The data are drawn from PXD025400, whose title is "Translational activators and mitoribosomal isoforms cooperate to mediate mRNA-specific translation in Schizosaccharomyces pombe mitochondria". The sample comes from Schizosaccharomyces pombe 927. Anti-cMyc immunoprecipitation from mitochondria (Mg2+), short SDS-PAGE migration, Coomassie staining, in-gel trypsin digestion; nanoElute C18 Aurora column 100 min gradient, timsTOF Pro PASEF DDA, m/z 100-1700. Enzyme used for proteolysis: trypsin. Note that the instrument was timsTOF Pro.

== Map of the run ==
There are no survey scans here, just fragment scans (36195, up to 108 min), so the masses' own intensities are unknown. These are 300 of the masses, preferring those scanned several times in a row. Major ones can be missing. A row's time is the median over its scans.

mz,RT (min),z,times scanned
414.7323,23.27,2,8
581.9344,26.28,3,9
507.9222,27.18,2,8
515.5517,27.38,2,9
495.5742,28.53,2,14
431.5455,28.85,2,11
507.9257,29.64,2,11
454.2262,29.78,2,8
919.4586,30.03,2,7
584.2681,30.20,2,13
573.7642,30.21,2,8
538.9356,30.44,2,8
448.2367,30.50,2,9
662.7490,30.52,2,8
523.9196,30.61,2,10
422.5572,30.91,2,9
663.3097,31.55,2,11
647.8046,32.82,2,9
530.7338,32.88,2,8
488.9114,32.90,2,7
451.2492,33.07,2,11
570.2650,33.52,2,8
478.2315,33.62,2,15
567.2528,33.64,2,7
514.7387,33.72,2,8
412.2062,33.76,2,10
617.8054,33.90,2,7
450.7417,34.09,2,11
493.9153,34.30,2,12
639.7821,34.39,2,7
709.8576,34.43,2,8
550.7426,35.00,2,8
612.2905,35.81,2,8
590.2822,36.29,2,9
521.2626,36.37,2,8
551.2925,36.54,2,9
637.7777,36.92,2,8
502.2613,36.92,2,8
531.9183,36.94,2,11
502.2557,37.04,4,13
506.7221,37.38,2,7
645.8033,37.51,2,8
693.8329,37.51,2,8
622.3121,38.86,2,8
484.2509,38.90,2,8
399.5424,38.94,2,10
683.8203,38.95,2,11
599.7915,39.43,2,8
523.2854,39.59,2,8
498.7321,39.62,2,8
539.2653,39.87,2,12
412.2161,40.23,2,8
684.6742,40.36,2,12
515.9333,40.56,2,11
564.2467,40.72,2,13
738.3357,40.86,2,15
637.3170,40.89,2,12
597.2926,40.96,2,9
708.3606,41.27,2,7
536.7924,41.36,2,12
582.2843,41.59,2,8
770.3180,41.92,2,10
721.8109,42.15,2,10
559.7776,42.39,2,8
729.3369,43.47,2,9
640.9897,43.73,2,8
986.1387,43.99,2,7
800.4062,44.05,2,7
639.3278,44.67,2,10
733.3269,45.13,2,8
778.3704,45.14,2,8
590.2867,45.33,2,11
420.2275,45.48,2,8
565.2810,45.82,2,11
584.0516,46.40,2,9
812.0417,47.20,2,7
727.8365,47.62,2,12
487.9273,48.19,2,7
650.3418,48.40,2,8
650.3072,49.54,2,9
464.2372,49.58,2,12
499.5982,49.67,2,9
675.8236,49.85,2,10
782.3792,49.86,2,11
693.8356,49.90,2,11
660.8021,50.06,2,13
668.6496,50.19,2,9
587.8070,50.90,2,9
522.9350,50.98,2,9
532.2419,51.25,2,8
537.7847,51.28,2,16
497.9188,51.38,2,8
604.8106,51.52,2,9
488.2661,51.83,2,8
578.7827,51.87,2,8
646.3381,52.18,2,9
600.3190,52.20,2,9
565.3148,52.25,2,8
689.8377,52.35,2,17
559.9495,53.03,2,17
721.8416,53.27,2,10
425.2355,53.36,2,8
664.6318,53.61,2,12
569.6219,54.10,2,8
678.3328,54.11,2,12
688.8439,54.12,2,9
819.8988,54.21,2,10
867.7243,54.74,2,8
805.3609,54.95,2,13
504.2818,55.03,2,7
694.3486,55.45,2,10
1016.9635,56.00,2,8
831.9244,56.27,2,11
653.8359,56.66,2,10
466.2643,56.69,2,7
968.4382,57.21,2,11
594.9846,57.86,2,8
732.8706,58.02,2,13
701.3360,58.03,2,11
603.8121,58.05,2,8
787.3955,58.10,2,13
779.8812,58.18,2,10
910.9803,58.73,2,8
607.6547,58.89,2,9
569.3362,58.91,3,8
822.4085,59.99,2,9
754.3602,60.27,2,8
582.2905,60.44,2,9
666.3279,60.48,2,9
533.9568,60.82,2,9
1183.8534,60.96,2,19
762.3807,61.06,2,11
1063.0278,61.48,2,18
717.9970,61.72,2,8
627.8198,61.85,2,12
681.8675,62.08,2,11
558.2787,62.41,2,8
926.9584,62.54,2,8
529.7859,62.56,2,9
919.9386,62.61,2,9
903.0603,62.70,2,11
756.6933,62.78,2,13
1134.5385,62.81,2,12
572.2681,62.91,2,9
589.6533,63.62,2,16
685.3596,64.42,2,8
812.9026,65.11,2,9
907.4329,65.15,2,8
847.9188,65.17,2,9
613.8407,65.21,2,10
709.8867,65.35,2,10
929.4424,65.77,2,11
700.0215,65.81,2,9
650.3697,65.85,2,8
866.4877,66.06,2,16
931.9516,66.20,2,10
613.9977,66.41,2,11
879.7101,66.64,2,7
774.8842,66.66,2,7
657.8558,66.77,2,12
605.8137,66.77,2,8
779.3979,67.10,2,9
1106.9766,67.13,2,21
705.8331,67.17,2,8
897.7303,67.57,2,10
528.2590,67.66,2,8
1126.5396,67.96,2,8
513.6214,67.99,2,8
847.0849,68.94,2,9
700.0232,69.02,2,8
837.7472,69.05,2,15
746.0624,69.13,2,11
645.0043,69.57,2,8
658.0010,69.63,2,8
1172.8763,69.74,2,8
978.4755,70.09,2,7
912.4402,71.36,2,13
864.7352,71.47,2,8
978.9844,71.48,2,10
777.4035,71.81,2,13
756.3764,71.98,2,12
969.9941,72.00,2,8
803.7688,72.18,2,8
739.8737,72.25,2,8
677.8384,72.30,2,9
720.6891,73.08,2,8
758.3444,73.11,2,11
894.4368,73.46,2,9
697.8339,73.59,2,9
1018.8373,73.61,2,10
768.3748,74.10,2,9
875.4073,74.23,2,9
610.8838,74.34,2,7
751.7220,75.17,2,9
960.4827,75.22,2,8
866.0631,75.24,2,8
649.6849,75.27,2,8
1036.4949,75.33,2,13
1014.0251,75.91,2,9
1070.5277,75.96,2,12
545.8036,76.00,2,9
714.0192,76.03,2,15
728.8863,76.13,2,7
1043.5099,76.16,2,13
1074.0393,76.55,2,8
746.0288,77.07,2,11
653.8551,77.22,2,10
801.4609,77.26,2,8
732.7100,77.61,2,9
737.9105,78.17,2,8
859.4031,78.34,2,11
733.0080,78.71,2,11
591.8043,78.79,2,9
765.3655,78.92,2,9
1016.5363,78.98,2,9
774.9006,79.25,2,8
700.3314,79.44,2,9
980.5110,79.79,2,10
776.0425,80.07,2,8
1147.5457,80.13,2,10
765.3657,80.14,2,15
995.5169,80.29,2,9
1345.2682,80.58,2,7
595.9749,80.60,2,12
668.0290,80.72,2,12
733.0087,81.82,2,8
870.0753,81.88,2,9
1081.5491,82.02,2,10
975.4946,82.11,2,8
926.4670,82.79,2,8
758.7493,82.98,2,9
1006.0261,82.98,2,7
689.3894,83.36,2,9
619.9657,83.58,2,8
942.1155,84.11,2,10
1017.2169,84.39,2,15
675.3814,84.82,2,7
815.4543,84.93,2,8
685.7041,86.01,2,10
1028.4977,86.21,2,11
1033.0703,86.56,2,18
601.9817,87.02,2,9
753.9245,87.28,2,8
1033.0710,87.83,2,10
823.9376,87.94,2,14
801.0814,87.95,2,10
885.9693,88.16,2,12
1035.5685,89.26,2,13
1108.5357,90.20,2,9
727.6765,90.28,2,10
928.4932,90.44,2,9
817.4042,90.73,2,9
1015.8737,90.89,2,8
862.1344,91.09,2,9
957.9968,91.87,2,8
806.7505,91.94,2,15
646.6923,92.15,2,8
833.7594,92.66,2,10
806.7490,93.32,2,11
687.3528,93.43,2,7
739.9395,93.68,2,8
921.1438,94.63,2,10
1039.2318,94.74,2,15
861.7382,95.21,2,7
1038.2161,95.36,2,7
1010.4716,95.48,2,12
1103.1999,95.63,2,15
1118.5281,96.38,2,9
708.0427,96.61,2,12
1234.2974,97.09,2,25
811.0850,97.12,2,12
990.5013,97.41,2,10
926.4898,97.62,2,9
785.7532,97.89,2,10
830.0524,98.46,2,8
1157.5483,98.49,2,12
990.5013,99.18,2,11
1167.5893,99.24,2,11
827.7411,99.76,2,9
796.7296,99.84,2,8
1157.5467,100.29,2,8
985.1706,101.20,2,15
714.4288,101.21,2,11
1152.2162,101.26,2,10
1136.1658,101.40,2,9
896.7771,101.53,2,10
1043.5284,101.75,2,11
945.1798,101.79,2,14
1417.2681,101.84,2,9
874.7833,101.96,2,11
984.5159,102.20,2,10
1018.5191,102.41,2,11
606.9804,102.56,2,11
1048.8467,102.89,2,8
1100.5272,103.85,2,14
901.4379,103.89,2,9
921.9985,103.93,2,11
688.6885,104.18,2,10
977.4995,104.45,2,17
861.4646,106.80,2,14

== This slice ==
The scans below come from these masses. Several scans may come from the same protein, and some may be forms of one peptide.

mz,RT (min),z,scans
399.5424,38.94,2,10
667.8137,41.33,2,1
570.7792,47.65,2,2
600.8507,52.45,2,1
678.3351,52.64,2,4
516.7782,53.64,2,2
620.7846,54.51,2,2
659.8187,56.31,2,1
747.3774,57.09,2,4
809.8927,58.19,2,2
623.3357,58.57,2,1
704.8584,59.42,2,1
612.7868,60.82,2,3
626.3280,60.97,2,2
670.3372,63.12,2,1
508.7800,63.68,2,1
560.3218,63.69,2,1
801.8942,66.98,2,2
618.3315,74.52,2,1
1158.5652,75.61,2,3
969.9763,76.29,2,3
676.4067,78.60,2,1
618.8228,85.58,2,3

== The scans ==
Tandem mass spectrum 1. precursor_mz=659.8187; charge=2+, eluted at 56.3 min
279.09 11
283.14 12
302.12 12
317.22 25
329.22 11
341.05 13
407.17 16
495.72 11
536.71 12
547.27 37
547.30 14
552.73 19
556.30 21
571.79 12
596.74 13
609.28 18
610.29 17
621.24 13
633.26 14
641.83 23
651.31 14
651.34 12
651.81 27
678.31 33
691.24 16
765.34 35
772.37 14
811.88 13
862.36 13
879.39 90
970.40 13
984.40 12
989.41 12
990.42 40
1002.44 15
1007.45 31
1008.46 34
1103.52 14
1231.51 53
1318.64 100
Rank 1: TPLQNSMDDLGK [very high]
From: Calcium-transporting ATPase 1 (pmr1, O59868)
Interpreted peaks: y3 (317.22), y5 (547.27), y6 (678.31), y7 (765.34), y8 (879.39), y9 (1007.45), y11++ (609.28), b7 (772.37), b9 (1002.44), y8-NH3 (862.36), y9-NH3 (990.42), y9-NH3++ (495.72), y10-NH3 (1103.52), b9-H2O (984.40), precursor-NH3++ (651.31)

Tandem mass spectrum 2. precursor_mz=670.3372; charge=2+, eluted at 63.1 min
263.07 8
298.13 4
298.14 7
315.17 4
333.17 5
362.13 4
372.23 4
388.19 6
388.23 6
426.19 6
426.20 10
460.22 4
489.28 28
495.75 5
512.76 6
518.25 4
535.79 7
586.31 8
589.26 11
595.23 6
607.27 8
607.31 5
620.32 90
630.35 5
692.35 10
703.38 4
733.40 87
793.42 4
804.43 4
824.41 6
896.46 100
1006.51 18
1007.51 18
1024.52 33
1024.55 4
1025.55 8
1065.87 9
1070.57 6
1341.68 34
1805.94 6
Rank 1: ESVQYLMTGGVR [very high]
From: Calcium-transporting ATPase 1 (pmr1, O59868)
Interpreted peaks: y4 (388.23), y5 (489.28), y6 (620.32), y7 (733.40), y8 (896.46), y9 (1024.52), y9++ (512.76), b5 (607.27), y9-H2O (1006.51), y9-NH3 (1007.51), b3-H2O (298.14), b4-H2O (426.20), b5-H2O (589.26), int(SVQ) (315.17)

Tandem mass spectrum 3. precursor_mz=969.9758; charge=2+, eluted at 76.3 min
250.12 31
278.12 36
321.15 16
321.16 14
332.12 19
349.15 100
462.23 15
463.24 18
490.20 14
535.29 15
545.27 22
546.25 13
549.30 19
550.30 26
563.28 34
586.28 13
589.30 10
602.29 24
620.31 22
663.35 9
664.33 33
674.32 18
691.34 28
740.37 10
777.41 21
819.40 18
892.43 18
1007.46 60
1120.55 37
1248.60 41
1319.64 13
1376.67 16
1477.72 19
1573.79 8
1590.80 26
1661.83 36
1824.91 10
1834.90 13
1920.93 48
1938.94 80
Rank 1: NYALTGAQLDDLDSSSLR [very high]
From: Calcium-transporting ATPase 1 (pmr1, O59868)
Interpreted peaks: y5 (549.30), y6 (664.33), y7 (777.41), y8 (892.43), y9 (1007.46), y10 (1120.55), y11 (1248.60), y12 (1319.64), y13 (1376.67), y14 (1477.72), y15 (1590.80), y16 (1661.83), y17 (1824.91), b2 (278.12), b3 (349.15), b4 (462.23), b5 (563.28), b6 (620.31), b7 (691.34), b8 (819.40), y15-NH3 (1573.79), b3-NH3 (332.12), b5-H2O (545.27), b5-NH3 (546.25), b6-H2O (602.29), b7-NH3 (674.32), a2 (250.12), a3 (321.16), a5 (535.29), a7 (663.35), precursor (1938.94)

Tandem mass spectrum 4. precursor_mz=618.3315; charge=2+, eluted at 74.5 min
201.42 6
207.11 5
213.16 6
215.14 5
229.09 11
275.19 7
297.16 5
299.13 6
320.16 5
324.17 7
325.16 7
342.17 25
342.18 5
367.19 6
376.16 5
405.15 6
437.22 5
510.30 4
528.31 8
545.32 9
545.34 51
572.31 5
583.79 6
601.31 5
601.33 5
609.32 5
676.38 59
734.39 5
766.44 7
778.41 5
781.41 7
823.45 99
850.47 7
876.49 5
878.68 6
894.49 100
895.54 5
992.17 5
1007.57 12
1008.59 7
Rank 1: NNIAFMGTLVR [very high]
From: Calcium-transporting ATPase 1 (pmr1, O59868)
Interpreted peaks: y5 (545.34), y6 (676.38), y7 (823.45), y8 (894.49), y9 (1007.57), b2 (229.09), b3 (342.17), y5-NH3 (528.31), b3-H2O (324.17), precursor-H2O++ (609.32), int(LV) (213.16)

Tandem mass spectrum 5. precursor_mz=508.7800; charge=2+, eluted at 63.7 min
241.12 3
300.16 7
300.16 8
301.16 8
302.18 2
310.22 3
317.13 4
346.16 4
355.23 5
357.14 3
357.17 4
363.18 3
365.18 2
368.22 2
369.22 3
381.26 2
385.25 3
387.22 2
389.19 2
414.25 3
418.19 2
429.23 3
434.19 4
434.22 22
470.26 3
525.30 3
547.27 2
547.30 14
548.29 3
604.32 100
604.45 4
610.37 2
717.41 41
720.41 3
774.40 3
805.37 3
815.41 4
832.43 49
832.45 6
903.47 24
Rank 1: LADIGIAMGR [very high]
From: Calcium-transporting ATPase 1 (pmr1, O59868)
Interpreted peaks: y3 (363.18), y4 (434.22), y5 (547.30), y6 (604.32), y7 (717.41), y8 (832.43), y9 (903.47), b3 (300.16), b5 (470.26), y3-NH3 (346.16), y8-NH3 (815.41), int(IGIA) (355.23), int(ADIG) (357.17)

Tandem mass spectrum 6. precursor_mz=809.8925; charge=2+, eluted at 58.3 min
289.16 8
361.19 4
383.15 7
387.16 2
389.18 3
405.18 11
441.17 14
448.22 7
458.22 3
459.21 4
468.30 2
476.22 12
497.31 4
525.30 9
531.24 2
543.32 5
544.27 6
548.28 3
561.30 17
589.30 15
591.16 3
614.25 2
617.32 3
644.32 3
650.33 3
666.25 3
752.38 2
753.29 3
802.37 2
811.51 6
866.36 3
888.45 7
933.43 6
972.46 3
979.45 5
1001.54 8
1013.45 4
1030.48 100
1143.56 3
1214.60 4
Rank 1: SLGM[Oxidation]AIPSNDEEAIR [high]
From: Calcium-transporting ATPase 1 (pmr1, O59868)
Interpreted peaks: y5 (617.32), y8 (933.43), y9 (1030.48), y10 (1143.56), y11 (1214.60), b4 (405.18), b5 (476.22), b6 (589.30), y9-NH3 (1013.45), b6-CH4SO (525.30), a5 (448.22), a6 (561.30), int(LGM[Oxidation]A) (389.18)

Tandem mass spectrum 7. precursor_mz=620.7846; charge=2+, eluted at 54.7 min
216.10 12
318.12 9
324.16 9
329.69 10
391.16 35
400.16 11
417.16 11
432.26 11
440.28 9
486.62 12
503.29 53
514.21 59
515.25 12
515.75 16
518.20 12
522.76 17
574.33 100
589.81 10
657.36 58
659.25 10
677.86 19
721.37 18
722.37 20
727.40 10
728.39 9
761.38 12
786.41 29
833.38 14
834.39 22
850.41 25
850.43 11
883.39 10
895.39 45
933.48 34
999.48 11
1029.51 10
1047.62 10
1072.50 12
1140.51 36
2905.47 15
Rank 1: NEFEM[Oxidation]AASGLR [very high]
From: Calcium-transporting ATPase 1 (pmr1, O59868)
Interpreted peaks: y4 (432.26), y5 (503.29), y6 (574.33), y7 (721.37), y8 (850.41), b3 (391.16), y7-CH4SO (657.36), y8-CH4SO (786.41), y8-NH3 (833.38), y9-CH4SO (933.48), a2 (216.10)

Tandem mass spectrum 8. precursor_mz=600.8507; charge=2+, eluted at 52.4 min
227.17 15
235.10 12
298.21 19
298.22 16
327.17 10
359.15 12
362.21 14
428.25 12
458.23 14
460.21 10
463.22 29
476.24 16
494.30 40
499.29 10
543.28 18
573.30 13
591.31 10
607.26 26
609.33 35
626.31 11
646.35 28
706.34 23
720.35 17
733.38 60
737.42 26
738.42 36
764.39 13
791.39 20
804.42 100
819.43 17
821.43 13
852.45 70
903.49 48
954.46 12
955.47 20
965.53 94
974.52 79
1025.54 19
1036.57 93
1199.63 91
Rank 1: IIAVASGINTNK [very high]
From: Calcium-transporting ATPase 1 (pmr1, O59868)
Interpreted peaks: y4 (476.24), y6 (646.35), y7 (733.38), y8 (804.42), y9 (903.49), y10 (974.52), b2 (227.17), b3 (298.21), y4-H2O (458.23), b11-H2O (1036.57)
Likely co-fragmented peptide: YALDKDTFVK (2+), giving b2 (235.10), b4 (463.22), y4 (494.30), b5 (591.31), y5 (609.33), b6 (706.34), y6 (737.42), y7 (852.45), b8 (954.46), y8 (965.53)

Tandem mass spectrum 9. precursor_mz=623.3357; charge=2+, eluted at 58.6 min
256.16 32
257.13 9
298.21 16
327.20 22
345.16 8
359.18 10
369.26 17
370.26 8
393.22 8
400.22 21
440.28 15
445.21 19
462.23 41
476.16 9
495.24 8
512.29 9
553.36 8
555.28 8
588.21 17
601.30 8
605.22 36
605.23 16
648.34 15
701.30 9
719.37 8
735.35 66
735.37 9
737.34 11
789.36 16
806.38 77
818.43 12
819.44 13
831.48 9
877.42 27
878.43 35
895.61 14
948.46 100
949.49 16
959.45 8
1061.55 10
Rank 1: ALLAAALC[Carbamidomethyl]NNSK [very high]
From: Calcium-transporting ATPase 1 (pmr1, O59868)
Interpreted peaks: y4 (462.23), y6 (735.35), y7 (806.38), y8 (877.42), y9 (948.46), y10 (1061.55), b3 (298.21), b5 (440.28), y4-NH3 (445.21), y5-NH3 (605.23), y7-NH3 (789.36), int(LAA) (256.16), int(LAAA) (327.20), int(C[Carbamidomethyl]NNS) (476.16)

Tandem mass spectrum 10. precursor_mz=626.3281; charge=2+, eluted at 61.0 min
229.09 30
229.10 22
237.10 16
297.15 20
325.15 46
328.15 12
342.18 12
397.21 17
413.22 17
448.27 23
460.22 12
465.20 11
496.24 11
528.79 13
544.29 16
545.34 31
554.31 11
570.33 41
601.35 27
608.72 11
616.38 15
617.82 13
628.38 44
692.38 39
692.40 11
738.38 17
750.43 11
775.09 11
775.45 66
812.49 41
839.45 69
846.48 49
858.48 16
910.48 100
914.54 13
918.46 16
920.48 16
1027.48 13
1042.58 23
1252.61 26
Relative to scan 4, the neutral mass is about 15.99 Da heavier. Recurring here: scan 4's b2, b3 and y5. Shifted by that mass: scan 4's y6 to 692.38, y7 to 839.45, y8 to 910.48.
Rank 1: NNIAFM[Oxidation]GTLVR [very high]
From: Calcium-transporting ATPase 1 (pmr1, O59868)
Interpreted peaks: y5 (545.34), y6 (692.38), y7 (839.45), y8 (910.48), b2 (229.10), b3 (342.18), b4 (413.22), y6-CH4SO (628.38), y7-CH4SO (775.45), y8-CH4SO (846.48), b3-NH3 (325.15), precursor-NH3++ (617.82)

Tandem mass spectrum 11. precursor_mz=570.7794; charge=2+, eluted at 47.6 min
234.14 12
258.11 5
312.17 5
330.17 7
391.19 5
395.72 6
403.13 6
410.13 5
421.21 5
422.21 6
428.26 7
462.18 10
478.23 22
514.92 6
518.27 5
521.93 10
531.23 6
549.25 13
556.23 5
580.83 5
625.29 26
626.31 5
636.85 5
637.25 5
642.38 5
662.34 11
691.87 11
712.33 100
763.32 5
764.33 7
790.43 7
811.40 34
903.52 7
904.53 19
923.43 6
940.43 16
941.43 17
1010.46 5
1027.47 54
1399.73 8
Rank 1: ISEVSFSSER [very high]
From: Calcium-transporting ATPase 1 (pmr1, O59868)
Interpreted peaks: y3 (391.19), y4 (478.23), y5 (625.29), y6 (712.33), y7 (811.40), y8 (940.43), y9 (1027.47), b3 (330.17), int(VSFS) (421.21), y8 isotope (941.43)

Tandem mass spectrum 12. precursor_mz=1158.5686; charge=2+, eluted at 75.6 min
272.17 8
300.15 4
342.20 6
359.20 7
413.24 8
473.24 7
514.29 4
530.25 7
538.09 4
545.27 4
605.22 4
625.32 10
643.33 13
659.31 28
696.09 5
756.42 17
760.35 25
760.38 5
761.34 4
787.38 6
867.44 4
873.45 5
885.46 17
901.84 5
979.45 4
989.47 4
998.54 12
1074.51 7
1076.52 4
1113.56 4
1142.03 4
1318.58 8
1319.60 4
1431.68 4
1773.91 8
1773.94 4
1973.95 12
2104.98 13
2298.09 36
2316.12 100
Rank 1: IVEATELEIDESNLTGENSPR [very high]
From: Calcium-transporting ATPase 1 (pmr1, O59868)
Interpreted peaks: y2 (272.17), y3 (359.20), y4 (473.24), y6 (659.31), y7 (760.35), y8 (873.45), y10 (1074.51), y12 (1318.58), y13 (1431.68), b3 (342.20), b4 (413.24), b5 (514.29), b6 (643.33), b7 (756.42), b8 (885.46), b9 (998.54), b10 (1113.56), y18-NH3++ (979.45), b6-H2O (625.32), b8-H2O (867.44), precursor (2316.12), int(VEA) (300.15)

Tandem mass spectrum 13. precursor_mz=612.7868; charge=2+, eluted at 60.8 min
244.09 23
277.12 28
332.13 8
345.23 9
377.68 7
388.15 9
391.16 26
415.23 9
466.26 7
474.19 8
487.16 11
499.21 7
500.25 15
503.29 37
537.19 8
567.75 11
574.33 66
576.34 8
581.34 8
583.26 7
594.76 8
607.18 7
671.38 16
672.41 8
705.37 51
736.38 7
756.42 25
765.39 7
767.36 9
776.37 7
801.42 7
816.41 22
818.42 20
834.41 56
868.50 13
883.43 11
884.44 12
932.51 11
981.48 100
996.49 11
Against scan 7, the neutral mass is about 16.00 Da lighter. The peaks in common include that scan's b3, y5 and y6. Moved by the same mass: scan 7's y7 to 705.37, y8 to 834.41.
Rank 1: NEFEMAASGLR [very high]
From: Calcium-transporting ATPase 1 (pmr1, O59868)
Interpreted peaks: y3 (345.23), y5 (503.29), y6 (574.33), y7 (705.37), y8 (834.41), y9 (981.48), b3 (391.16), y4-NH3 (415.23), y8-H2O (816.41), int(EF) (277.12)

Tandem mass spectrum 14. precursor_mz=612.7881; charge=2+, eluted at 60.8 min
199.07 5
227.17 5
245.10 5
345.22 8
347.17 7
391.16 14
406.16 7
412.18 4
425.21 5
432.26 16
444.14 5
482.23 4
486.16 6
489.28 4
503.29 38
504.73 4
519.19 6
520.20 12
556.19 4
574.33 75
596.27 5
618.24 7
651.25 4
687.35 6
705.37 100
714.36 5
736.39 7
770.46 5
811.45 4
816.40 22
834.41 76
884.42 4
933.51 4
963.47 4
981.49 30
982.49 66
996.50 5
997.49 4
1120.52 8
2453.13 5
Same precursor as scan 13 and at about the same time. The peaks in common include scan 13's b3, y3, y5, y6, y7, y8 and y9.
Rank 1: NEFEMAASGLR [very high]
From: Calcium-transporting ATPase 1 (pmr1, O59868)
Interpreted peaks: y3 (345.22), y4 (432.26), y5 (503.29), y6 (574.33), y7 (705.37), y8 (834.41), y9 (981.49), b3 (391.16), b4 (520.20), b5 (651.25), y7-H2O (687.35), y8-H2O (816.40), y9-H2O (963.47), int(EFE) (406.16)

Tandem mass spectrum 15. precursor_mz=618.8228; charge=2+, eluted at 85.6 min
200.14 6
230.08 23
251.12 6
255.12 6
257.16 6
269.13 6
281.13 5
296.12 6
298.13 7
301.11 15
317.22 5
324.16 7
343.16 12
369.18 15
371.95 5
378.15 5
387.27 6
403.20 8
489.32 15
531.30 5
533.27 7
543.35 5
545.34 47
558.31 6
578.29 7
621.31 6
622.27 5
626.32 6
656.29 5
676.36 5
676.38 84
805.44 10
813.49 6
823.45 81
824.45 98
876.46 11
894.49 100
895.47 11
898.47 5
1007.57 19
Against scan 4, the neutral mass is about 0.98 Da heavier. The peaks in common include that scan's y5, y6, y7, y8 and y9. Moved by the same mass: scan 4's b2 to 230.08, b3 to 343.16.
Rank 1: NN[Deamidated]IAFMGTLVR [low]; else N[Deamidated]NIAFMGTLVR [low]
Too few site-determining ions to place the modification firmly.
From: Calcium-transporting ATPase 1 (pmr1, O59868)
Interpreted peaks (first sequence): y3 (387.27), y5 (545.34), y6 (676.38), y7 (823.45), y8 (894.49), y9 (1007.57), b2 (230.08), b3 (343.16), y2-NH3 (257.16), y7-H2O (805.44), int(MGTL) (403.20)

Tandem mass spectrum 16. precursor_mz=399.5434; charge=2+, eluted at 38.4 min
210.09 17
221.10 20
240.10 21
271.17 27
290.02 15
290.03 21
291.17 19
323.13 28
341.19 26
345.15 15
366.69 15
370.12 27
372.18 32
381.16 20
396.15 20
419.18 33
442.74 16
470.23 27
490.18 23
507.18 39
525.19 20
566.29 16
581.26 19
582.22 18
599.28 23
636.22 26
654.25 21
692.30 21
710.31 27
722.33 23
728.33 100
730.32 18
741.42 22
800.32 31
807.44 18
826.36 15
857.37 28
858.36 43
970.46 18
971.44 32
Rank 1: not identified

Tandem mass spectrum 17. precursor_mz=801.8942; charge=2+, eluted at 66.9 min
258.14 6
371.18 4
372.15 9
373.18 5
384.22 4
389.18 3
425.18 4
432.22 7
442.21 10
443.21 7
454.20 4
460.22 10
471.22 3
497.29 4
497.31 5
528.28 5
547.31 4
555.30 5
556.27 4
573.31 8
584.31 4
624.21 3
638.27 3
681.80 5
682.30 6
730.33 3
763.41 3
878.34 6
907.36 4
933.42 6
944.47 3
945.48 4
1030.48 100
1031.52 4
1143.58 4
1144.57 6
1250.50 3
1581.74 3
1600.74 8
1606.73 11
Relative to scan 6, the neutral mass is about 16.00 Da lighter. The peaks in common include scan 6's y8, y9 and y10. Shifted by that mass: scan 6's b4 to 389.18, b5 to 460.22, b6 to 573.31.
Rank 1: SLGMAIPSNDEEAIR [high]
From: Calcium-transporting ATPase 1 (pmr1, O59868)
Interpreted peaks: y8 (933.42), y9 (1030.48), y10 (1143.58), b3 (258.14), b4 (389.18), b5 (460.22), b6 (573.31), b4-H2O (371.18), b5-H2O (442.21), b6-H2O (555.30), int(EEAI) (443.21)

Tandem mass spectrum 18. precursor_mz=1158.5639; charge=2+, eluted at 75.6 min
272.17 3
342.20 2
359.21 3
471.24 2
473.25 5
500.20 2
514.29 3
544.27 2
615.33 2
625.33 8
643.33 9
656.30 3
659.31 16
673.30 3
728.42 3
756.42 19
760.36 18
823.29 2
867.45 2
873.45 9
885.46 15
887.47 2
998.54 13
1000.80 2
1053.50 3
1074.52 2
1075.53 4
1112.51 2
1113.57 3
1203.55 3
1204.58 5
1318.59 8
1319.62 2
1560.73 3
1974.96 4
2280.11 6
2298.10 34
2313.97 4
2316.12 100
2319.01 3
The same precursor as scan 12 and at about the same time. The peaks in common include scan 12's y2, y3, y4, y6, y7, y8, y10 and y12.
Rank 1: IVEATELEIDESNLTGENSPR [very high]
From: Calcium-transporting ATPase 1 (pmr1, O59868)
Interpreted peaks: y2 (272.17), y3 (359.21), y4 (473.25), y6 (659.31), y7 (760.36), y8 (873.45), y10 (1074.52), y11 (1203.55), y12 (1318.59), y14 (1560.73), y18 (1974.96), b3 (342.20), b5 (514.29), b6 (643.33), b7 (756.42), b8 (885.46), b9 (998.54), b10 (1113.57), b6-H2O (625.33), b8-H2O (867.45), a7 (728.42), precursor (2316.12)

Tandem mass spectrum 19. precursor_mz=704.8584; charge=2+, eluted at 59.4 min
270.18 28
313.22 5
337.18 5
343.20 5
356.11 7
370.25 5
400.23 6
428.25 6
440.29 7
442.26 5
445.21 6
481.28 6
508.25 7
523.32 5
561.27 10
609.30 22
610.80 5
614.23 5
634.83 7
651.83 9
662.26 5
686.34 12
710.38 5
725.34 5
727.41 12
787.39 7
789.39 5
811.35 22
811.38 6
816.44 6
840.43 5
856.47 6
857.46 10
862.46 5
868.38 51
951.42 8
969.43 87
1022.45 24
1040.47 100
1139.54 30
Rank 1: GIVVATGSDTEFGR [very high]
From: Calcium-transporting ATPase 1 (pmr1, O59868)
Interpreted peaks: y4 (508.25), y5 (609.30), y7 (811.35), y8 (868.38), y9 (969.43), y10 (1040.47), y11 (1139.54), b3 (270.18), b5 (440.29), y9-H2O (951.42), y10-H2O (1022.45), y11-H2O++ (561.27), y12-H2O++ (610.80), b6-H2O (523.32)

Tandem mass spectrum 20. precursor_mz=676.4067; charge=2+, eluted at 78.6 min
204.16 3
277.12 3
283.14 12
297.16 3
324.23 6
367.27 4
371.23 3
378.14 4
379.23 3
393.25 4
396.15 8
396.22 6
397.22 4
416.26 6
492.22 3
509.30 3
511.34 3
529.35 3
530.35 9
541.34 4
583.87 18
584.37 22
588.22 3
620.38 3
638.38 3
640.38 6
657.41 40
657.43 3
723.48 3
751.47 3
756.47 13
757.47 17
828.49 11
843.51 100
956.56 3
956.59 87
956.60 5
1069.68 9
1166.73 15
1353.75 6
Rank 1: NAPIISVQLLQR [very high]
From: Calcium-transporting ATPase 1 (pmr1, O59868)
Interpreted peaks: y3 (416.26), y4 (529.35), y5 (657.41), y6 (756.47), y7 (843.51), y8 (956.59), y9 (1069.68), y10 (1166.73), y10++ (583.87), b3 (283.14), b4 (396.22), y4-H2O (511.34), y5-NH3 (640.38), int(PII) (324.23), int(PIISVQ) (638.38), y10++ isotope (584.37)

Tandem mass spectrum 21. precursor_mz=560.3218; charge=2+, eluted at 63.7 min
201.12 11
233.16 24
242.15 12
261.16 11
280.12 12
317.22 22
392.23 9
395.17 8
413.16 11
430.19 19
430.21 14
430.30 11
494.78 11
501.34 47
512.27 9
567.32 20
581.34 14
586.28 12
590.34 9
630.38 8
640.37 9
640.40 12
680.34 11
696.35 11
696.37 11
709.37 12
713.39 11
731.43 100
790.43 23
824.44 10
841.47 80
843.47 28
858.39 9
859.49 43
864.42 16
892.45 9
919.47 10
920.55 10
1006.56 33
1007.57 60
Rank 1: IFQTEAIGLK [very high]
From: Calcium-transporting ATPase 1 (pmr1, O59868)
Interpreted peaks: y3 (317.22), y4 (430.30), y5 (501.34), y6 (630.38), y7 (731.43), y8 (859.49), y9 (1006.56), b2 (261.16), y8-H2O (841.47), y9-H2O++ (494.78), a2 (233.16)

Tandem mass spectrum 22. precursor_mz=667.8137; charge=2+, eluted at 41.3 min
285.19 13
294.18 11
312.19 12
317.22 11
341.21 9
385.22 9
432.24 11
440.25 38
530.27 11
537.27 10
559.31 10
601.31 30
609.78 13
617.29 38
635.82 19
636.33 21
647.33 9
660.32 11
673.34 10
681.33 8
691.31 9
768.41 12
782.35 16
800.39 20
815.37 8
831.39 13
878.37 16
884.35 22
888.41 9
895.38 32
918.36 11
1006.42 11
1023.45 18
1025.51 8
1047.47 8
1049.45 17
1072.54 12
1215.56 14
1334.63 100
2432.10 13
Against scan 1, the neutral mass is about 15.99 Da heavier. Recurring here: that scan's y3. Shifted by that mass, divided by the ion's charge: that scan's y8 to 895.38, y9 to 1023.45, y11++ to 617.29.
Rank 1: TPLQNSM[Oxidation]DDLGK [high]
From: Calcium-transporting ATPase 1 (pmr1, O59868)
Interpreted peaks: y3 (317.22), y4 (432.24), y8 (895.38), y9 (1023.45), y11++ (617.29), b3 (312.19), b4 (440.25), y8-CH4SO (831.39), y8-NH3 (878.37), y9-NH3 (1006.42), y11-H2O (1215.56), b3-H2O (294.18), b5-NH3 (537.27), precursor-CH4SO++ (635.82), precursor (1334.63), precursor-CH4SO++ isotope (636.33)

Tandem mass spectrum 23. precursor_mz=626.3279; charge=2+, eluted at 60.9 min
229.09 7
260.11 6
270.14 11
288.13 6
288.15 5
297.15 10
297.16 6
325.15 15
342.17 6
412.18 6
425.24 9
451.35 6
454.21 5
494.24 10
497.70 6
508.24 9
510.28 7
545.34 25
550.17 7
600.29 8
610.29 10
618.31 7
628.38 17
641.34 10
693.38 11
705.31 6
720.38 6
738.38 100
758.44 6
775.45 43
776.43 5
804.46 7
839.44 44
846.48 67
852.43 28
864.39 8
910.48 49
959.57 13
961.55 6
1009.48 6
The same precursor as scan 10 and at about the same time. Shared peaks include that scan's b2, y5, y7 and y8.
Rank 1: NNIAFM[Oxidation]GTLVR [high]
From: Calcium-transporting ATPase 1 (pmr1, O59868)
Interpreted peaks: y5 (545.34), y7 (839.44), y8 (910.48), b2 (229.09), y7-CH4SO (775.45), y8-CH4SO (846.48), y9-CH4SO (959.57), b3-NH3 (325.15)

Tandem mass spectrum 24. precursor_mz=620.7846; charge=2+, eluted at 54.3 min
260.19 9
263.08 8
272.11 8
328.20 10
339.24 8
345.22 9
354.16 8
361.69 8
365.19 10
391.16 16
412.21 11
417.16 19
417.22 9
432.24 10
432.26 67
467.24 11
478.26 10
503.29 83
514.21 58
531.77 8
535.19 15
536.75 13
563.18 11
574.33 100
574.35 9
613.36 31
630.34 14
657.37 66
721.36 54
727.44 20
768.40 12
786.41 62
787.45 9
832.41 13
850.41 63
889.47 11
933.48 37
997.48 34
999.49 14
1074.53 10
The same precursor as scan 7 and at about the same time. The peaks in common include that scan's b3, y4, y5, y6, y7 and y8.
Rank 1: NEFEM[Oxidation]AASGLR [very high]
From: Calcium-transporting ATPase 1 (pmr1, O59868)
Interpreted peaks: y4 (432.26), y5 (503.29), y6 (574.33), y7 (721.36), y8 (850.41), y9 (997.48), b3 (391.16), y3-NH3 (328.20), y7-CH4SO (657.37), y8-CH4SO (786.41), y8-H2O (832.41), y9-CH4SO (933.48)

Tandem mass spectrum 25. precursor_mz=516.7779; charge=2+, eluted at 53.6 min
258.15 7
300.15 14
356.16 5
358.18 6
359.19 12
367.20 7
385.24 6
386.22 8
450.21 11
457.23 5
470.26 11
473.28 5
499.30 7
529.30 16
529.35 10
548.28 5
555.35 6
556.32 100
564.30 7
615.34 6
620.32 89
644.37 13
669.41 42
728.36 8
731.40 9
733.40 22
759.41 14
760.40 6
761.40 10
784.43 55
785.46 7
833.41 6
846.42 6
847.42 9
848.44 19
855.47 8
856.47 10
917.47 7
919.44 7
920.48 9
Relative to scan 5, the neutral mass is about 16.00 Da heavier. Shared peaks include scan 5's b3 and b5. Shifted by that mass: that scan's y4 to 450.21, y6 to 620.32, y7 to 733.40, y8 to 848.44.
Rank 1: LADIGIAM[Oxidation]GR [very high]
From: Calcium-transporting ATPase 1 (pmr1, O59868)
Interpreted peaks: y4 (450.21), y6 (620.32), y7 (733.40), y7++ (367.20), y8 (848.44), b3 (300.15), b5 (470.26), y4-CH4SO (386.22), y5-CH4SO (499.30), y6-CH4SO (556.32), y7-CH4SO (669.41), y8-CH4SO (784.43), y9-CH4SO (855.47)

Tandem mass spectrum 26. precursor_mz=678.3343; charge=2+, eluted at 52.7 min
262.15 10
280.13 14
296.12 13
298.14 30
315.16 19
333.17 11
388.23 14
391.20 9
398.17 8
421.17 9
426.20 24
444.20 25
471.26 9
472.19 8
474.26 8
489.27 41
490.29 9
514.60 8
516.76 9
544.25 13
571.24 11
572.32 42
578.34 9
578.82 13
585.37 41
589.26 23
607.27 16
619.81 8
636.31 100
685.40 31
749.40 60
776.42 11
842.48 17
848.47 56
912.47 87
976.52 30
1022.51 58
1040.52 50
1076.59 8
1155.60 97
Relative to scan 2, the neutral mass is about 15.99 Da heavier. Shared peaks include that scan's b5, y4 and y5. Shifted by that mass: scan 2's y6 to 636.31, y7 to 749.40, y8 to 912.47, y9 to 1040.52.
Rank 1: ESVQYLM[Oxidation]TGGVR [very high]
From: Calcium-transporting ATPase 1 (pmr1, O59868)
Interpreted peaks: y4 (388.23), y5 (489.27), y6 (636.31), y7 (749.40), y8 (912.47), y9 (1040.52), b5 (607.27), y5-H2O (471.26), y6-CH4SO (572.32), y7-CH4SO (685.40), y8-CH4SO (848.47), y9-CH4SO (976.52), y9-H2O (1022.51), b3-H2O (298.14), b4-H2O (426.20), b5-H2O (589.26)

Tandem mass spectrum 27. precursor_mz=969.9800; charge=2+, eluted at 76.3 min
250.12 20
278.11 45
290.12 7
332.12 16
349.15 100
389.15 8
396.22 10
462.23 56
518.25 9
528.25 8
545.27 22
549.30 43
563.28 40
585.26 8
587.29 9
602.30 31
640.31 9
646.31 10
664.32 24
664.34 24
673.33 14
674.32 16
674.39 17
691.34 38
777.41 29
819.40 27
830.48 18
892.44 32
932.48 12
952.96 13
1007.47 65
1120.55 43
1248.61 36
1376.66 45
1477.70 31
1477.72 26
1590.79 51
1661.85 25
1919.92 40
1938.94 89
Same precursor as scan 3 and at about the same time. Recurring here: that scan's y8, y9, y10, y11, y13, y14, y15 and y16.
Rank 1: NYALTGAQLDDLDSSSLR [very high]
From: Calcium-transporting ATPase 1 (pmr1, O59868)
Interpreted peaks: y5 (549.30), y6 (664.32), y7 (777.41), y8 (892.44), y9 (1007.47), y10 (1120.55), y11 (1248.61), y13 (1376.66), y14 (1477.72), y15 (1590.79), y16 (1661.85), b2 (278.11), b3 (349.15), b4 (462.23), b5 (563.28), b7 (691.34), b8 (819.40), b9 (932.48), y6-H2O (646.31), b3-NH3 (332.12), b5-H2O (545.27), b6-H2O (602.30), b7-H2O (673.33), b7-NH3 (674.32), a2 (250.12), precursor (1938.94)

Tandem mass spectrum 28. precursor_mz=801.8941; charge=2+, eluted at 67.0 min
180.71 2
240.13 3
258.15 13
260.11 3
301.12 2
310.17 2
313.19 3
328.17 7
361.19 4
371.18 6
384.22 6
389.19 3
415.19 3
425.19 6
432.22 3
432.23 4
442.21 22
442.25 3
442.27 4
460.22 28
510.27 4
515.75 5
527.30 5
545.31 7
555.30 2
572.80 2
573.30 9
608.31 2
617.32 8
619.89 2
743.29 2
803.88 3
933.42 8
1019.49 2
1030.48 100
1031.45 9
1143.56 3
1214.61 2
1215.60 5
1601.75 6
The same precursor as scan 17 and at about the same time. Shared peaks include that scan's b3, b4, b5, b6, y8, y9 and y10.
Rank 1: SLGMAIPSNDEEAIR [high]
From: Calcium-transporting ATPase 1 (pmr1, O59868)
Interpreted peaks: y5 (617.32), y8 (933.42), y9 (1030.48), y9++ (515.75), y10 (1143.56), y11 (1214.61), b3 (258.15), b4 (389.19), b5 (460.22), b6 (573.30), y7-NH3++ (415.19), b3-H2O (240.13), b4-H2O (371.18), b5-H2O (442.21), b6-H2O (555.30), a4 (361.19), a5 (432.23), a6 (545.31), int(GMA) (260.11)

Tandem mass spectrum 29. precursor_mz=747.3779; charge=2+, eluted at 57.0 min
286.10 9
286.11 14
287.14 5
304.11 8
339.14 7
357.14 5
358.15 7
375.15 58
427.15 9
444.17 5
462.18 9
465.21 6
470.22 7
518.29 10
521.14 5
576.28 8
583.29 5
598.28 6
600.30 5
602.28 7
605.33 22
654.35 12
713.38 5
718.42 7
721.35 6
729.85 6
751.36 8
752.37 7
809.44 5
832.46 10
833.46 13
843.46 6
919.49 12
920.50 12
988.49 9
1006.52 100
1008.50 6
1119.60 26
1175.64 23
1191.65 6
Rank 1: SSEAISSNISLTER [very high]
From: Calcium-transporting ATPase 1 (pmr1, O59868)
Interpreted peaks: y4 (518.29), y5 (605.33), y6 (718.42), y7 (832.46), y8 (919.49), y9 (1006.52), y10 (1119.60), b3 (304.11), b4 (375.15), y9-H2O (988.49), b3-H2O (286.11), b4-H2O (357.14), b5-H2O (470.22), y8 isotope (920.50)

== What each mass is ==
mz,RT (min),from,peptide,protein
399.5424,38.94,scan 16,not assigned,-
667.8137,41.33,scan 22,TPLQNSM[Oxidation]DDLGK,pmr1
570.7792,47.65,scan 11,ISEVSFSSER,pmr1
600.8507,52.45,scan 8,IIAVASGINTNK,pmr1
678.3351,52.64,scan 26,ESVQYLM[Oxidation]TGGVR,pmr1
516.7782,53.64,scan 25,LADIGIAM[Oxidation]GR,pmr1
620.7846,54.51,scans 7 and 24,NEFEM[Oxidation]AASGLR,pmr1
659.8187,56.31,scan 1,TPLQNSMDDLGK,pmr1
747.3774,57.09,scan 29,SSEAISSNISLTER,pmr1
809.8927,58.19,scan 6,SLGM[Oxidation]AIPSNDEEAIR,pmr1
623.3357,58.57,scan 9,ALLAAALC[Carbamidomethyl]NNSK,pmr1
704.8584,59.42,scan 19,GIVVATGSDTEFGR,pmr1
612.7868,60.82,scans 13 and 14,NEFEMAASGLR,pmr1
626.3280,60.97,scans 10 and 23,NNIAFM[Oxidation]GTLVR,pmr1
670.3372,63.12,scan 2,ESVQYLMTGGVR,pmr1
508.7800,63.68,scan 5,LADIGIAMGR,pmr1
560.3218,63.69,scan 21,IFQTEAIGLK,pmr1
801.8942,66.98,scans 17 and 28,SLGMAIPSNDEEAIR,pmr1
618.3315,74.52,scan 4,NNIAFMGTLVR,pmr1
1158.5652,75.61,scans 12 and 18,IVEATELEIDESNLTGENSPR,pmr1
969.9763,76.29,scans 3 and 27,NYALTGAQLDDLDSSSLR,pmr1
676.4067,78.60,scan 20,NAPIISVQLLQR,pmr1
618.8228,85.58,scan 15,NN[Deamidated]IAFMGTLVR (site uncertain),pmr1

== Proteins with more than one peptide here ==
- Scans 1, 2, 3, 4, 5, 6, 7, 8, 9, 10, 11, 12, 13, 14, 15, 17, 18, 19, 20, 21, 22, 23, 24, 25, 26, 27, 28 and 29: 15 peptides of Calcium-transporting ATPase 1 (pmr1, O59868). These scans cover residues 156-176, 179-203, 209-222, 235-246, 374-385, 428-437, 489-511, 530-541, 559-591, 637-646, 750-761 and 850-859 of its 899 residues.